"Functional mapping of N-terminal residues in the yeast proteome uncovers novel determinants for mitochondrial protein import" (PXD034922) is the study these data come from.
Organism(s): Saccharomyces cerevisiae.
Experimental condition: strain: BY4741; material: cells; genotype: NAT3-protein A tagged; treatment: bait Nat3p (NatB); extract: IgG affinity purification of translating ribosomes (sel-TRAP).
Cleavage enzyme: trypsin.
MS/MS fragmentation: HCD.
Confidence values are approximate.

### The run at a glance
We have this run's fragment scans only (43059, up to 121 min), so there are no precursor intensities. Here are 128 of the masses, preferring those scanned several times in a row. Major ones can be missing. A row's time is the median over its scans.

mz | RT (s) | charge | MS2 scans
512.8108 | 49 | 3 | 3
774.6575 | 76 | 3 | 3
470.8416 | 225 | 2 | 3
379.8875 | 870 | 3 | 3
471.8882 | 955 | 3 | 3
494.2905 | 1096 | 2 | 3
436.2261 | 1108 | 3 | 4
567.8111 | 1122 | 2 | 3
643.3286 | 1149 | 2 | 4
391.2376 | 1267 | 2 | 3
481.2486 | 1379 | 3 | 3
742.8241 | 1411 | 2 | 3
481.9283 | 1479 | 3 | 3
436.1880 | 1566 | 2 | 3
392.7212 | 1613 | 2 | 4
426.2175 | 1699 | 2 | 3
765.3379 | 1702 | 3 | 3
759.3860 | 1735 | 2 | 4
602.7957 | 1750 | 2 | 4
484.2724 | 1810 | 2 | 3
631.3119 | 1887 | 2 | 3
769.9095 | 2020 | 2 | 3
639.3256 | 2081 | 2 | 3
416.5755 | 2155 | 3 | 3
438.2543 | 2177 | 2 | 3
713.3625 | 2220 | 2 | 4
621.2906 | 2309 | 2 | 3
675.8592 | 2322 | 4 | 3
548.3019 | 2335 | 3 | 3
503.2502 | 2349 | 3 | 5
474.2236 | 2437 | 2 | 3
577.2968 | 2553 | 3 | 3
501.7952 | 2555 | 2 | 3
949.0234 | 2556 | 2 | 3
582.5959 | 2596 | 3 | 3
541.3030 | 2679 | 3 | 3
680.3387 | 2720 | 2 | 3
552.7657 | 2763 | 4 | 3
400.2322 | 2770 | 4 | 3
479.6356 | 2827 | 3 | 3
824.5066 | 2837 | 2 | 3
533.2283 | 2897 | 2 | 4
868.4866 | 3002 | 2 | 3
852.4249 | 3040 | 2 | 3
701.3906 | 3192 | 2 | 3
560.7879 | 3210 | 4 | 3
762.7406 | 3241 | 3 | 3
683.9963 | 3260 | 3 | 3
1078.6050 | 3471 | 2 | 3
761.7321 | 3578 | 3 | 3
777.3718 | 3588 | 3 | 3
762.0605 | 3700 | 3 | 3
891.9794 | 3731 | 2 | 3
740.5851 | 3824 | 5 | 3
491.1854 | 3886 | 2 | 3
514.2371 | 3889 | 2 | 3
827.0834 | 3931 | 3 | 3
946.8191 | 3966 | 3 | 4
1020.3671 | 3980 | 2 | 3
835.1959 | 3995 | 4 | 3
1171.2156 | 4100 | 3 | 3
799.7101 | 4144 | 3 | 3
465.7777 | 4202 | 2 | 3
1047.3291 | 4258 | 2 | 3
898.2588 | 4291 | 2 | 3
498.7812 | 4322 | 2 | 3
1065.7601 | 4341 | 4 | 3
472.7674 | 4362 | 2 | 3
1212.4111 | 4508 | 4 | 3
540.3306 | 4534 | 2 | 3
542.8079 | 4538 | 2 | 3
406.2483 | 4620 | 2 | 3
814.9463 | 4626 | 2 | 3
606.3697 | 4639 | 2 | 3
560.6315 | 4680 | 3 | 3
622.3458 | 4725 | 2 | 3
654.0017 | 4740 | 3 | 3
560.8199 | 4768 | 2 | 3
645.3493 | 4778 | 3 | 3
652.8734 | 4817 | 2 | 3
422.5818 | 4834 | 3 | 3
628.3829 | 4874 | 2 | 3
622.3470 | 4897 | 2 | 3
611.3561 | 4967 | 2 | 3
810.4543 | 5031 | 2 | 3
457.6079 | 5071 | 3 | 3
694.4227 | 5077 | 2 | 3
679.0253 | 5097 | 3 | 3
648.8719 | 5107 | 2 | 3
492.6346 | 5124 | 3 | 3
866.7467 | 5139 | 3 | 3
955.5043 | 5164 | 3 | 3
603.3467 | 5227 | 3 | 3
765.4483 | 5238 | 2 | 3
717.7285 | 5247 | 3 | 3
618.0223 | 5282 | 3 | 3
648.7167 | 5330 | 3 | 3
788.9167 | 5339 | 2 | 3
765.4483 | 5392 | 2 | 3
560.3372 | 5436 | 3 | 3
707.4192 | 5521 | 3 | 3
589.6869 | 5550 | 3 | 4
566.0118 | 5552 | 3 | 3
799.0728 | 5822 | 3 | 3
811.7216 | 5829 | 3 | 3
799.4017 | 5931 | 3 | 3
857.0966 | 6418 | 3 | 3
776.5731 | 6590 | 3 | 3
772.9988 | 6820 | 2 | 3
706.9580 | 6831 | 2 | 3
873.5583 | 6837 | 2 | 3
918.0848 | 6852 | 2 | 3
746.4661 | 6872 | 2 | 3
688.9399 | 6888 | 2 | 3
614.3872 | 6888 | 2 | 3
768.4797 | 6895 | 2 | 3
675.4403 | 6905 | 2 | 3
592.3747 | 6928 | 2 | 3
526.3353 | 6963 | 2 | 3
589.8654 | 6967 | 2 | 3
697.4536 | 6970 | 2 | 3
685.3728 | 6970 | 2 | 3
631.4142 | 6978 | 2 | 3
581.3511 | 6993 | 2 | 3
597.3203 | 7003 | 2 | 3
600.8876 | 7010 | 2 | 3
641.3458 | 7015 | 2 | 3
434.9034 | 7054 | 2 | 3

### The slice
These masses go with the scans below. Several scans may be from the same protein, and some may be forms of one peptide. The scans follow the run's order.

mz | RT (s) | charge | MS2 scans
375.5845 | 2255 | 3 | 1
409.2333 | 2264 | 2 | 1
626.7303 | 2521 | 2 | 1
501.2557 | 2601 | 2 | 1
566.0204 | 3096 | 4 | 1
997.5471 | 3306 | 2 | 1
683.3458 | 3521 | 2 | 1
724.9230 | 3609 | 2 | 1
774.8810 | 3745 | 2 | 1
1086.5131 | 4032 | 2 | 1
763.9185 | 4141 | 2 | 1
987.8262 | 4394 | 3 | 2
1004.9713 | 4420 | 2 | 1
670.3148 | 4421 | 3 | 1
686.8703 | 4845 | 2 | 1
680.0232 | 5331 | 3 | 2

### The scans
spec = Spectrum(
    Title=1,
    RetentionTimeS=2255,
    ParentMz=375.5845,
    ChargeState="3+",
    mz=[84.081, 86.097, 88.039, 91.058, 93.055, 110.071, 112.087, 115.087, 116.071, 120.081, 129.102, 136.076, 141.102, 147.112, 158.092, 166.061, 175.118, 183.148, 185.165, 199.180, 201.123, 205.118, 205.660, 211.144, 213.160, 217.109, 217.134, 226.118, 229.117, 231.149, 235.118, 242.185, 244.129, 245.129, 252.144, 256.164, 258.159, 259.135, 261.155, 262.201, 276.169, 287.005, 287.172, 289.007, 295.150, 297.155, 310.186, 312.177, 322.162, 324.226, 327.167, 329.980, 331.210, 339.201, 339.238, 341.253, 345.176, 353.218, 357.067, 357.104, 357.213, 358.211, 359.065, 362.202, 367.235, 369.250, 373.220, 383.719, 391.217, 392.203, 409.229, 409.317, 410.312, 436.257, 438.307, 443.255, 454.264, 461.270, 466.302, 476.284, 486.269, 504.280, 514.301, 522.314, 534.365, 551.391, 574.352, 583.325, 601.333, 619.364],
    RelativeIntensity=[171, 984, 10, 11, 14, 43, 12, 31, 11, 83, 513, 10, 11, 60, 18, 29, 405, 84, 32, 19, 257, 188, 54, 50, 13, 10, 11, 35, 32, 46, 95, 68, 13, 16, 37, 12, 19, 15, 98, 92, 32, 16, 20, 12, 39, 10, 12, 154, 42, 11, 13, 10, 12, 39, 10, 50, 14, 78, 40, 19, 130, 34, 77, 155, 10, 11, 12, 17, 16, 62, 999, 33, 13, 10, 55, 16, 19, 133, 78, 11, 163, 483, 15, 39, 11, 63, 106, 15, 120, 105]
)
Peptide call: IKVPILVTNK 0.99
From: U3 small nucleolar RNA-associated protein 18 (UTP18, P40362)
Assignments:
| m/z | ion |
|---|---|
| 147.112 | y1 |
| 261.155 | y2 |
| 362.202 | y3 |
| 461.270 | y4 |
| 574.352 | y5 |
| 242.185 | b2 |
| 341.253 | b3 |
| 438.307 | b4 |
| 551.391 | b5 |
| 129.102 | y1-H2O |
| 244.129 | y2-NH3 |
| 345.176 | y3-NH3 |
| 443.255 | y4-H2O |
| 324.226 | b3-NH3 |
| 211.144 | b4-NH3(2+) |
| 534.365 | b5-NH3 |
| 410.312 | a4 |
| 84.081 | imm K-NH3 |
| 86.097 | imm L/I |

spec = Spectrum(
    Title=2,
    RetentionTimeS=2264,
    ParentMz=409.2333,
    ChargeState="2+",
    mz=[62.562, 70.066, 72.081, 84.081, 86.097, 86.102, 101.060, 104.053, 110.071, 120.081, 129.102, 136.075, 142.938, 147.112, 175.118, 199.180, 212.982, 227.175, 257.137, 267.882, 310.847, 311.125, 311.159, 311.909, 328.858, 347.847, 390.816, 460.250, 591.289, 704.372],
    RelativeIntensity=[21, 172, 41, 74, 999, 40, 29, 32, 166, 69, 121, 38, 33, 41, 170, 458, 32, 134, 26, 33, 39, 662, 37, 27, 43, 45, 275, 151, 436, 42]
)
Peptide call: IIMGLDR 0.80
From: Nuclear cap-binding protein subunit 2 (CBC2, Q08920), if the peptide is right
Assignments:
| m/z | ion |
|---|---|
| 175.118 | y1 |
| 460.250 | y4 |
| 591.289 | y5 |
| 704.372 | y6 |
| 227.175 | b2 |
| 199.180 | a2 |
| 86.097 | imm L/I |
| 104.053 | imm M |

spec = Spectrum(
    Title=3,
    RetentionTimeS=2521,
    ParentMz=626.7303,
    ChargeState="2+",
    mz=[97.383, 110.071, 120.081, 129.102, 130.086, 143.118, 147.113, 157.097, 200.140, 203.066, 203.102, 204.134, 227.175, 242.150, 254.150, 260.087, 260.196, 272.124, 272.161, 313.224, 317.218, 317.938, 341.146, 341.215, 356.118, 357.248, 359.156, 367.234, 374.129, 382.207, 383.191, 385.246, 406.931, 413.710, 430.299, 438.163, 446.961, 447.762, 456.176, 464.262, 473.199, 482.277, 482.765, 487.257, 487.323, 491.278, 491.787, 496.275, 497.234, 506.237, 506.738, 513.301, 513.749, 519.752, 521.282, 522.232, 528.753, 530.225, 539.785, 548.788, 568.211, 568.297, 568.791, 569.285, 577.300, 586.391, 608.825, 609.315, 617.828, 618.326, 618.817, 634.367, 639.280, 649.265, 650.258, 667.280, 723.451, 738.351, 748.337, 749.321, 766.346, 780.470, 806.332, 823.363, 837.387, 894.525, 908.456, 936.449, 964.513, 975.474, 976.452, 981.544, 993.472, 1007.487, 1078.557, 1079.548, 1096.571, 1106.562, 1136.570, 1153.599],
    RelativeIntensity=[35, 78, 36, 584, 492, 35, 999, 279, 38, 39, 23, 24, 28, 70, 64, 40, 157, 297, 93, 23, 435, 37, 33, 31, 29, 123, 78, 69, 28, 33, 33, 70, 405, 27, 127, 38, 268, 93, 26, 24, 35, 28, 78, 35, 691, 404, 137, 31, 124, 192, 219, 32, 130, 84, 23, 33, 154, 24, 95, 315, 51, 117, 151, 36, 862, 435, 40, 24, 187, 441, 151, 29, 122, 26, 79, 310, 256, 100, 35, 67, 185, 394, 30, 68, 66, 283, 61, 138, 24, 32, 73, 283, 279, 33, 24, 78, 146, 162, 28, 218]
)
Peptide call: no reliable match

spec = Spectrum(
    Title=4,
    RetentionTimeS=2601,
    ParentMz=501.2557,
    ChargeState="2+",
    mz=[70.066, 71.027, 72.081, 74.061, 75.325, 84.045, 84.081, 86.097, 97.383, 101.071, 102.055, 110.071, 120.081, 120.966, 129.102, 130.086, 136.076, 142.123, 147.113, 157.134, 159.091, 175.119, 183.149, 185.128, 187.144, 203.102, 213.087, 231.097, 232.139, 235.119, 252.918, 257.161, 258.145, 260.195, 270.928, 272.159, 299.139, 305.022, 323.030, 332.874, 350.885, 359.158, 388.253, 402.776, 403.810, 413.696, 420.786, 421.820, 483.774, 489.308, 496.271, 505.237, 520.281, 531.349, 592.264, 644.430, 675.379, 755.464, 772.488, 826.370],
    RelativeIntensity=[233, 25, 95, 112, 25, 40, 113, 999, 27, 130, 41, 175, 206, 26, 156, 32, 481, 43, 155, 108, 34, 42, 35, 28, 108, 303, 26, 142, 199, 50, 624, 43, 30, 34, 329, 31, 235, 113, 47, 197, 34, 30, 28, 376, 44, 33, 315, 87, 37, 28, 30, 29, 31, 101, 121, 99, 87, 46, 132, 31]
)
Peptide call: unassigned

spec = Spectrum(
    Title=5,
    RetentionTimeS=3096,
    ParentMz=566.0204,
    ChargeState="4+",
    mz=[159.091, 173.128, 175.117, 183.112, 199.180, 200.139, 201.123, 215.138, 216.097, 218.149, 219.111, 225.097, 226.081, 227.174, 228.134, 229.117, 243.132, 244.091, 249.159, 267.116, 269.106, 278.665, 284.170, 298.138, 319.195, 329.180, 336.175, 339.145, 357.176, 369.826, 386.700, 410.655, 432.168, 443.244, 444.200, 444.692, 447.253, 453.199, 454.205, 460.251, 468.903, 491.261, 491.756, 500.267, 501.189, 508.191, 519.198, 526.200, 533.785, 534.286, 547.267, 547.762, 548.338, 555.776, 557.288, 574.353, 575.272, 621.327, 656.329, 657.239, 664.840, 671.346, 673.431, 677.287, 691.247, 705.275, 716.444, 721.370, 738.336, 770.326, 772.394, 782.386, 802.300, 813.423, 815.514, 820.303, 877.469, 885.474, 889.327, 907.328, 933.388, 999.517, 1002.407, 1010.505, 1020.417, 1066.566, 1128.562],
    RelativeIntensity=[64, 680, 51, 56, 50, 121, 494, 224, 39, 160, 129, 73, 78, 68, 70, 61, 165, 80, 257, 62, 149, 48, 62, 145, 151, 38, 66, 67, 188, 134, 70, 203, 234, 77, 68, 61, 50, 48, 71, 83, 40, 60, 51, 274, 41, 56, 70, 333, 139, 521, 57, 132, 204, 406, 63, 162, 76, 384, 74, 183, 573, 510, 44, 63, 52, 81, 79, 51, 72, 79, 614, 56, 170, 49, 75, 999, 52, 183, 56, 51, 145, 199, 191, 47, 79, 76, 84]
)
Peptide call: YMHSWDLSLENLTHSQTAK 0.99
From: U3 small nucleolar RNA-associated protein 18 (UTP18, P40362)
Assignments:
| m/z | ion |
|---|---|
| 218.149 | y2 |
| 319.195 | y3 |
| 447.253 | y4 |
| 534.286 | y5 |
| 671.346 | y6 |
| 336.175 | y6(2+) |
| 772.394 | y7 |
| 386.700 | y7(2+) |
| 885.474 | y8 |
| 443.244 | y8(2+) |
| 999.517 | y9 |
| 500.267 | y9(2+) |
| 1128.562 | y10 |
| 621.327 | y11(2+) |
| 664.840 | y12(2+) |
| 656.329 | y17(3+) |
| 432.168 | b3 |
| 519.198 | b4 |
| 705.275 | b5 |
| 820.303 | b6 |
| 410.655 | b6(2+) |
| 933.388 | b7 |
| 1020.417 | b8 |
| 200.139 | y2-H2O |
| 201.123 | y2-NH3 |
| 491.261 | y9-H2O(2+) |
| 491.756 | y9-NH3(2+) |
| 555.776 | y10-H2O(2+) |
| 501.189 | b4-H2O |
| 802.300 | b6-H2O |
| 1002.407 | b8-H2O |
| 267.116 | a2 |
| 677.287 | a5 |
| 215.138 | int(LT) |
| 216.097 | int(SQ) |
| 225.097 | int(HS) |
| 226.081 | int(EN-H2O) |
| 228.134 | int(NL) |
| 229.117 | int(DL) |
| 243.132 | int(LE) |
| 244.091 | int(EN) |
| 269.106 | int(MH) |
| 329.180 | int(NLT) |
| 357.176 | int(LEN) |
| 454.205 | int(THSQ) |
| 526.200 | int(HSWD) |
| 159.091 | imm W |

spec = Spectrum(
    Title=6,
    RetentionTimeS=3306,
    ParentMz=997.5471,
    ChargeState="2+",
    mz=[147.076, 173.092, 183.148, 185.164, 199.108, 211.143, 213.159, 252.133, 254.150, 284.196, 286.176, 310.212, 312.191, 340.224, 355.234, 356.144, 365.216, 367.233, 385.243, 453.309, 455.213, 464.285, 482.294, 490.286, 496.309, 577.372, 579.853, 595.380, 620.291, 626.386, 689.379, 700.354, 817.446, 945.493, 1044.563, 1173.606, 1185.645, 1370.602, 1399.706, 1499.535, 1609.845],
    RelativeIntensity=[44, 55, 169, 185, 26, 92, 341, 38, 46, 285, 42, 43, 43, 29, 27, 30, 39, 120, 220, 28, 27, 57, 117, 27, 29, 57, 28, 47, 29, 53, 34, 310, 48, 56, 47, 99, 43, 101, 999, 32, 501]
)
Peptide call: VLATPIPEEVQQAQTEIK 0.99
From: Small ribosomal subunit protein uS7 (RPS5, P26783)
Assignments:
| m/z | ion |
|---|---|
| 490.286 | y4 |
| 689.379 | y6 |
| 817.446 | y7 |
| 945.493 | y8 |
| 1044.563 | y9 |
| 1173.606 | y10 |
| 1399.706 | y12 |
| 700.354 | y12(2+) |
| 1609.845 | y14 |
| 213.159 | b2 |
| 284.196 | b3 |
| 385.243 | b4 |
| 482.294 | b5 |
| 595.380 | b6 |
| 367.233 | b4-H2O |
| 464.285 | b5-H2O |
| 577.372 | b6-H2O |
| 185.164 | a2 |
| 173.092 | int(AT) |
| 183.148 | int(PI-CO) |
| 199.108 | int(TP) |
| 211.143 | int(PI) |
| 286.176 | int(LAT) |
| 312.191 | int(TPI) |
| 356.144 | int(PEE) |
| 455.213 | int(PEEV) |

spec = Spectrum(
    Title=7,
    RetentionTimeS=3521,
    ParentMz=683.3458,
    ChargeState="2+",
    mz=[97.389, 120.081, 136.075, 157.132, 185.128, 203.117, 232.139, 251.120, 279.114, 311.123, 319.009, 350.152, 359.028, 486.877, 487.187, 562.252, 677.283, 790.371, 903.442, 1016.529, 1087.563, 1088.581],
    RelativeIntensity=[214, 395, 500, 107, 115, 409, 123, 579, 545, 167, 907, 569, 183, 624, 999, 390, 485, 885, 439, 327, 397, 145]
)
Peptide call: FMALLIDSNEGR 0.99
From: Threonine--tRNA ligase, mitochondrial (MST1, P07236)
Assignments:
| m/z | ion |
|---|---|
| 232.139 | y2 |
| 562.252 | y5 |
| 677.283 | y6 |
| 790.371 | y7 |
| 903.442 | y8 |
| 1016.529 | y9 |
| 1087.563 | y10 |
| 279.114 | b2 |
| 350.152 | b3 |
| 251.120 | a2 |
| 157.132 | int(AL-CO) |
| 185.128 | int(AL) |
| 120.081 | imm F |

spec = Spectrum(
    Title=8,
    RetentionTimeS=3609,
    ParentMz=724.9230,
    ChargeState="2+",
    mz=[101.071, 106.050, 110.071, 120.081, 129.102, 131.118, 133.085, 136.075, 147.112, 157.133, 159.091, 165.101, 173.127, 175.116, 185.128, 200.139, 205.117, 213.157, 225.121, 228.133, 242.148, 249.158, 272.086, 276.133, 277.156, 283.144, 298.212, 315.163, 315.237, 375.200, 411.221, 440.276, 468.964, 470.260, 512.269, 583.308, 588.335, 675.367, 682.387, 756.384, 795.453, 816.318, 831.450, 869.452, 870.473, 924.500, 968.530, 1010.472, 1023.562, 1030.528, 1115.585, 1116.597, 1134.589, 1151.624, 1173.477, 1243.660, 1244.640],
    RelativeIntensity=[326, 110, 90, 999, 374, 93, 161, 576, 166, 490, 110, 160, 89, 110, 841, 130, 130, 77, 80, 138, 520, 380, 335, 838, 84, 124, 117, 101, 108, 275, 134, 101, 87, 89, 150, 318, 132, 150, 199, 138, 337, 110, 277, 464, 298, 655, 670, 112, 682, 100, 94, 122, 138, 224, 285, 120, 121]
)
Peptide call: ALLQVELVATTYK 0.99
From: Vacuolar morphogenesis protein 6 (VAM6, Q07468)
Assignments:
| m/z | ion |
|---|---|
| 147.112 | y1 |
| 411.221 | y3 |
| 512.269 | y4 |
| 583.308 | y5 |
| 795.453 | y7 |
| 924.500 | y8 |
| 1023.562 | y9 |
| 1151.624 | y10 |
| 185.128 | b2 |
| 298.212 | b3 |
| 129.102 | y1-H2O |
| 1134.589 | y10-NH3 |
| 157.133 | a2 |
| 470.260 | int(LQVE) |
| 101.071 | imm Q |
| 136.075 | imm Y |

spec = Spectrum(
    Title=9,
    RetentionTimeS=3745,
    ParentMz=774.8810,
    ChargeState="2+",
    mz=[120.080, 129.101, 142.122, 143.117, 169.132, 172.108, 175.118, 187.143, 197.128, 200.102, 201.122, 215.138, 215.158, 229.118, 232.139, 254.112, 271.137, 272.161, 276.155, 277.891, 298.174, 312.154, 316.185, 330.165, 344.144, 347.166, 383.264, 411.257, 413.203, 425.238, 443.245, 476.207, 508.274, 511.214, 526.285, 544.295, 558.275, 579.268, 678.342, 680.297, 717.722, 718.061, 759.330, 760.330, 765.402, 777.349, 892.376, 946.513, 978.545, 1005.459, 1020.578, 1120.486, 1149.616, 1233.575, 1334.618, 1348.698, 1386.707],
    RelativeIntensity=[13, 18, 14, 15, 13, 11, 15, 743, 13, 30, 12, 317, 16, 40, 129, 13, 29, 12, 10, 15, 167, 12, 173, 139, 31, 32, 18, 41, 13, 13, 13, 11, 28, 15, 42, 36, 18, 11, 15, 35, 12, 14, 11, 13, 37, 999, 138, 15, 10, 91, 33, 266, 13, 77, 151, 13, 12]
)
Peptide call: TITIDLDPGFEDGR 0.99
From: Nuclear cap-binding protein subunit 2 (CBC2, Q08920)
Assignments:
| m/z | ion |
|---|---|
| 175.118 | y1 |
| 232.139 | y2 |
| 347.166 | y3 |
| 476.207 | y4 |
| 680.297 | y6 |
| 777.349 | y7 |
| 892.376 | y8 |
| 1005.459 | y9 |
| 1120.486 | y10 |
| 1233.575 | y11 |
| 1334.618 | y12 |
| 215.138 | b2 |
| 316.185 | b3 |
| 544.295 | b5 |
| 760.330 | y7-NH3 |
| 197.128 | b2-H2O |
| 298.174 | b3-H2O |
| 411.257 | b4-H2O |
| 526.285 | b5-H2O |
| 187.143 | a2 |
| 201.122 | int(ID-CO) |
| 229.118 | int(ID) |
| 312.154 | int(TID-H2O) |
| 330.165 | int(TID) |
| 344.144 | int(DLD) |
| 443.245 | int(ITID) |
| 120.080 | imm F |

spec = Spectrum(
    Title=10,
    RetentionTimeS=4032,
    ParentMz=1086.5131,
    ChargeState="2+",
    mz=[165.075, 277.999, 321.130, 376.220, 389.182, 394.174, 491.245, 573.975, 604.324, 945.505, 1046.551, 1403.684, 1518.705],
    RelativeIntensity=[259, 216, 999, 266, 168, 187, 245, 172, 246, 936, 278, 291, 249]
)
Peptide call: YTFELDGNDATPMIIDGATK 0.90
From: Vacuolar morphogenesis protein 6 (VAM6, Q07468)
Assignments:
| m/z | ion |
|---|---|
| 376.220 | y4 |
| 491.245 | y5 |
| 604.324 | y6 |
| 945.505 | y9 |
| 1046.551 | y10 |
| 1403.684 | y14 |
| 1518.705 | y15 |
| 394.174 | b3-H2O |

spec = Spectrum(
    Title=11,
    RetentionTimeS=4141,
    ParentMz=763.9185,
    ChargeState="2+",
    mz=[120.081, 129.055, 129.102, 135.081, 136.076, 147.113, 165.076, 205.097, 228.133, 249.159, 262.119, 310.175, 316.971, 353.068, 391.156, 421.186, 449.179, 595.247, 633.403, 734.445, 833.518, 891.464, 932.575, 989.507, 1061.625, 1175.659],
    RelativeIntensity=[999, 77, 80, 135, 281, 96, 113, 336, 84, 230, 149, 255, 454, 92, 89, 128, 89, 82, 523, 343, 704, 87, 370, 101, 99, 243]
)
Peptide call: FGFNEVVTPLIYK 0.99
From: Threonine--tRNA ligase, mitochondrial (MST1, P07236)
Assignments:
| m/z | ion |
|---|---|
| 147.113 | y1 |
| 310.175 | y2 |
| 633.403 | y5 |
| 734.445 | y6 |
| 833.518 | y7 |
| 932.575 | y8 |
| 1061.625 | y9 |
| 1175.659 | y10 |
| 205.097 | b2 |
| 595.247 | b5 |
| 129.102 | y1-H2O |
| 449.179 | b4-NH3 |
| 262.119 | int(FN) |
| 120.081 | imm F |
| 136.076 | imm Y |

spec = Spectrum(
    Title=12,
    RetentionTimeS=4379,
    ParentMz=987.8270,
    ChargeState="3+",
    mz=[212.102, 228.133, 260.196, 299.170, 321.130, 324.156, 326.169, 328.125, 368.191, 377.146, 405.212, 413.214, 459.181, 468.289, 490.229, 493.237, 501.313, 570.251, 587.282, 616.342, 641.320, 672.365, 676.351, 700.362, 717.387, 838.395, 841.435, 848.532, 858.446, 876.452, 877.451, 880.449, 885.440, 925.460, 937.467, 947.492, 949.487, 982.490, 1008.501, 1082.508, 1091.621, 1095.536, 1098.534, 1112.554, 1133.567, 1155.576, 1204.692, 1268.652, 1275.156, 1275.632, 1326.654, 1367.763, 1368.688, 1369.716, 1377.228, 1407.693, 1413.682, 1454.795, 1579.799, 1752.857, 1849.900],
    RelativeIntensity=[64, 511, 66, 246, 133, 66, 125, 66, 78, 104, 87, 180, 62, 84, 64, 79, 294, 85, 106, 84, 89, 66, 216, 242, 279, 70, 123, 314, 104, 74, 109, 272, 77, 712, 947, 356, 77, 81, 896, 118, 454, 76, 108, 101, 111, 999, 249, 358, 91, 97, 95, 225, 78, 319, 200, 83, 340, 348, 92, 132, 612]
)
Peptide call: INANPIDFNLPPEISLDQESIEHDLK 0.90
From: Nucleoporin NUP133 (NUP133, P36161)
Assignments:
| m/z | ion |
|---|---|
| 260.196 | y2 |
| 641.320 | y5 |
| 841.435 | y7 |
| 1098.534 | y9 |
| 1326.654 | y11 |
| 1413.682 | y12 |
| 1752.857 | y15 |
| 1849.900 | y16 |
| 925.460 | y16(2+) |
| 1275.156 | y22(2+) |
| 228.133 | b2 |
| 299.170 | b3 |
| 413.214 | b4 |
| 885.440 | b8 |
| 1112.554 | b10 |
| 493.237 | b5-NH3 |
| 1095.536 | b10-NH3 |
| 324.156 | int(PPE) |
| 326.169 | int(PID) |
| 377.146 | int(DFN) |
| 490.229 | int(IDFN) |
| 587.282 | int(PIDFN) |
| 700.362 | int(PIDFNL) |

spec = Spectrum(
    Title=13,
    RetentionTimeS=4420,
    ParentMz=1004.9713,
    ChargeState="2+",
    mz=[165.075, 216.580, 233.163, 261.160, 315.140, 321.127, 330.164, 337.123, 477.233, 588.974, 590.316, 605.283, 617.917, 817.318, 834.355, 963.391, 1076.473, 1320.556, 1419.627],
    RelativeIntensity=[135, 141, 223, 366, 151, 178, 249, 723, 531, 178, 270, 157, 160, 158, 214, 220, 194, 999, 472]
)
Peptide call: FLTDLVDELENDNTDQK 0.99
From: Vacuolar morphogenesis protein 6 (VAM6, Q07468)
Assignments:
| m/z | ion |
|---|---|
| 605.283 | y5 |
| 834.355 | y7 |
| 963.391 | y8 |
| 1076.473 | y9 |
| 1320.556 | y11 |
| 1419.627 | y12 |
| 261.160 | b2 |
| 477.233 | b4 |
| 590.316 | b5 |
| 817.318 | y7-NH3 |
| 233.163 | a2 |
| 330.164 | int(LTD) |

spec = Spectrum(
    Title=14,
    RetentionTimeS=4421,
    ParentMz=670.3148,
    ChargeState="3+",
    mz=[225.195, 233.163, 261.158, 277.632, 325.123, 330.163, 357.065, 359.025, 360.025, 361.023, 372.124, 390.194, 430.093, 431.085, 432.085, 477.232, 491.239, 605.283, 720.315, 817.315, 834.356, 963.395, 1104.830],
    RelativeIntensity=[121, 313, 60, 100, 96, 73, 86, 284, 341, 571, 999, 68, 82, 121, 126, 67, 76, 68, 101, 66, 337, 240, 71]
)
Same neutral mass as scan 13, in a different charge state and at about the same time. Shared peaks include scan 13's b2, b4, y5, y7 and y8.
Peptide call: FLTDLVDELENDNTDQK 0.99
From: Vacuolar morphogenesis protein 6 (VAM6, Q07468)
Assignments:
| m/z | ion |
|---|---|
| 390.194 | y3 |
| 491.239 | y4 |
| 605.283 | y5 |
| 720.315 | y6 |
| 834.356 | y7 |
| 963.395 | y8 |
| 261.158 | b2 |
| 477.232 | b4 |
| 817.315 | y7-NH3 |
| 233.163 | a2 |
| 330.163 | int(LTD) |

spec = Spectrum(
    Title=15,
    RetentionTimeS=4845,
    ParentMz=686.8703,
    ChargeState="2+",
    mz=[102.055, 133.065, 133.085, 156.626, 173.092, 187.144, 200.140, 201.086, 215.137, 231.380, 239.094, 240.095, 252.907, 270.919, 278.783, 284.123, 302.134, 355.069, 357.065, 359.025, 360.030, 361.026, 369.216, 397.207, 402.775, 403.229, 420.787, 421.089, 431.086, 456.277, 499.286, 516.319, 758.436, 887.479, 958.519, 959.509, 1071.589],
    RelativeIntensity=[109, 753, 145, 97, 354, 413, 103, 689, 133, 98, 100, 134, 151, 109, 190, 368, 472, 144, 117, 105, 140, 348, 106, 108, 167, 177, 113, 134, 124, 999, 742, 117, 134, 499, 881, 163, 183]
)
Peptide call: AETLAEELINAAK 0.99
From: Small ribosomal subunit protein uS7 (RPS5, P26783)
Assignments:
| m/z | ion |
|---|---|
| 403.229 | y4 |
| 516.319 | y5 |
| 758.436 | y7 |
| 887.479 | y8 |
| 958.519 | y9 |
| 1071.589 | y10 |
| 201.086 | b2 |
| 302.134 | b3 |
| 200.140 | y2-H2O |
| 499.286 | y5-NH3 |
| 284.123 | b3-H2O |
| 397.207 | b4-H2O |
| 173.092 | a2 |
| 187.144 | int(TL-CO) |
| 215.137 | int(TL) |
| 102.055 | imm E |

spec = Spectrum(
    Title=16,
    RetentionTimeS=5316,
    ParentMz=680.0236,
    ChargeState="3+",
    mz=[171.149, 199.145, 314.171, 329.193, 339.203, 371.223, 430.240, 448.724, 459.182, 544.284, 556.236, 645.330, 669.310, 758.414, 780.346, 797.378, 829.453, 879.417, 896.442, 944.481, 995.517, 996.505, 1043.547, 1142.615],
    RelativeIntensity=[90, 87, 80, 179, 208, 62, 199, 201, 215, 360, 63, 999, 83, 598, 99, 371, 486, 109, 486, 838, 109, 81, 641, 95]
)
Peptide call: TDQNPIQVVVDAITNTGPR 0.99
From: Small ribosomal subunit protein uS7 (RPS5, P26783)
Assignments:
| m/z | ion |
|---|---|
| 329.193 | y3 |
| 430.240 | y4 |
| 544.284 | y5 |
| 645.330 | y6 |
| 758.414 | y7 |
| 829.453 | y8 |
| 944.481 | y9 |
| 1043.547 | y10 |
| 1142.615 | y11 |
| 459.182 | b4 |
| 556.236 | b5 |
| 797.378 | b7 |
| 896.442 | b8 |
| 995.517 | b9 |
| 780.346 | b7-NH3 |
| 879.417 | b8-NH3 |
| 171.149 | int(VV-CO) |
| 199.145 | int(VV) |
| 314.171 | int(VVD) |
| 339.203 | int(PIQ) |

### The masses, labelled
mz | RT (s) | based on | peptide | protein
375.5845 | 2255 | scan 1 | IKVPILVTNK | UTP18
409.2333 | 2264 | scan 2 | IIMGLDR (uncertain) | CBC2, if the peptide is right
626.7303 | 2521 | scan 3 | unassigned | -
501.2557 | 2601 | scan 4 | unassigned | -
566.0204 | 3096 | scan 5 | YMHSWDLSLENLTHSQTAK | UTP18
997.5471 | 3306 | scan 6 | VLATPIPEEVQQAQTEIK | RPS5
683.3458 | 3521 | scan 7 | FMALLIDSNEGR | MST1
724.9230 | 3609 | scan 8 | ALLQVELVATTYK | VAM6
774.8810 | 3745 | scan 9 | TITIDLDPGFEDGR | CBC2
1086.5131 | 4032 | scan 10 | YTFELDGNDATPMIIDGATK | VAM6
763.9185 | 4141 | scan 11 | FGFNEVVTPLIYK | MST1
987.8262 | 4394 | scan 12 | INANPIDFNLPPEISLDQESIEHDLK | NUP133
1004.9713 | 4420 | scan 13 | FLTDLVDELENDNTDQK | VAM6
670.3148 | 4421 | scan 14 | FLTDLVDELENDNTDQK | VAM6
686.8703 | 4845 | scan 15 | AETLAEELINAAK | RPS5
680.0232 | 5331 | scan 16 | TDQNPIQVVVDAITNTGPR | RPS5

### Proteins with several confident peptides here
- Scans 1 and 5: 2 peptides of U3 small nucleolar RNA-associated protein 18 (UTP18, P40362). These scans cover residues 133-142 and 320-338 of its 594 residues.
- Scans 6, 15 and 16: 3 peptides of Small ribosomal subunit protein uS7 (RPS5, P26783). These scans cover residues 24-41, 125-143 and 191-203 of its 225 residues.
- Scans 7 and 11: 2 peptides of Threonine--tRNA ligase, mitochondrial (MST1, P07236). These scans cover residues 84-96 and 329-340 of its 462 residues.
- Scans 8, 10, 13 and 14: 3 peptides of Vacuolar morphogenesis protein 6 (VAM6, Q07468). These scans cover residues 266-285, 663-679 and 956-968 of its 1049 residues.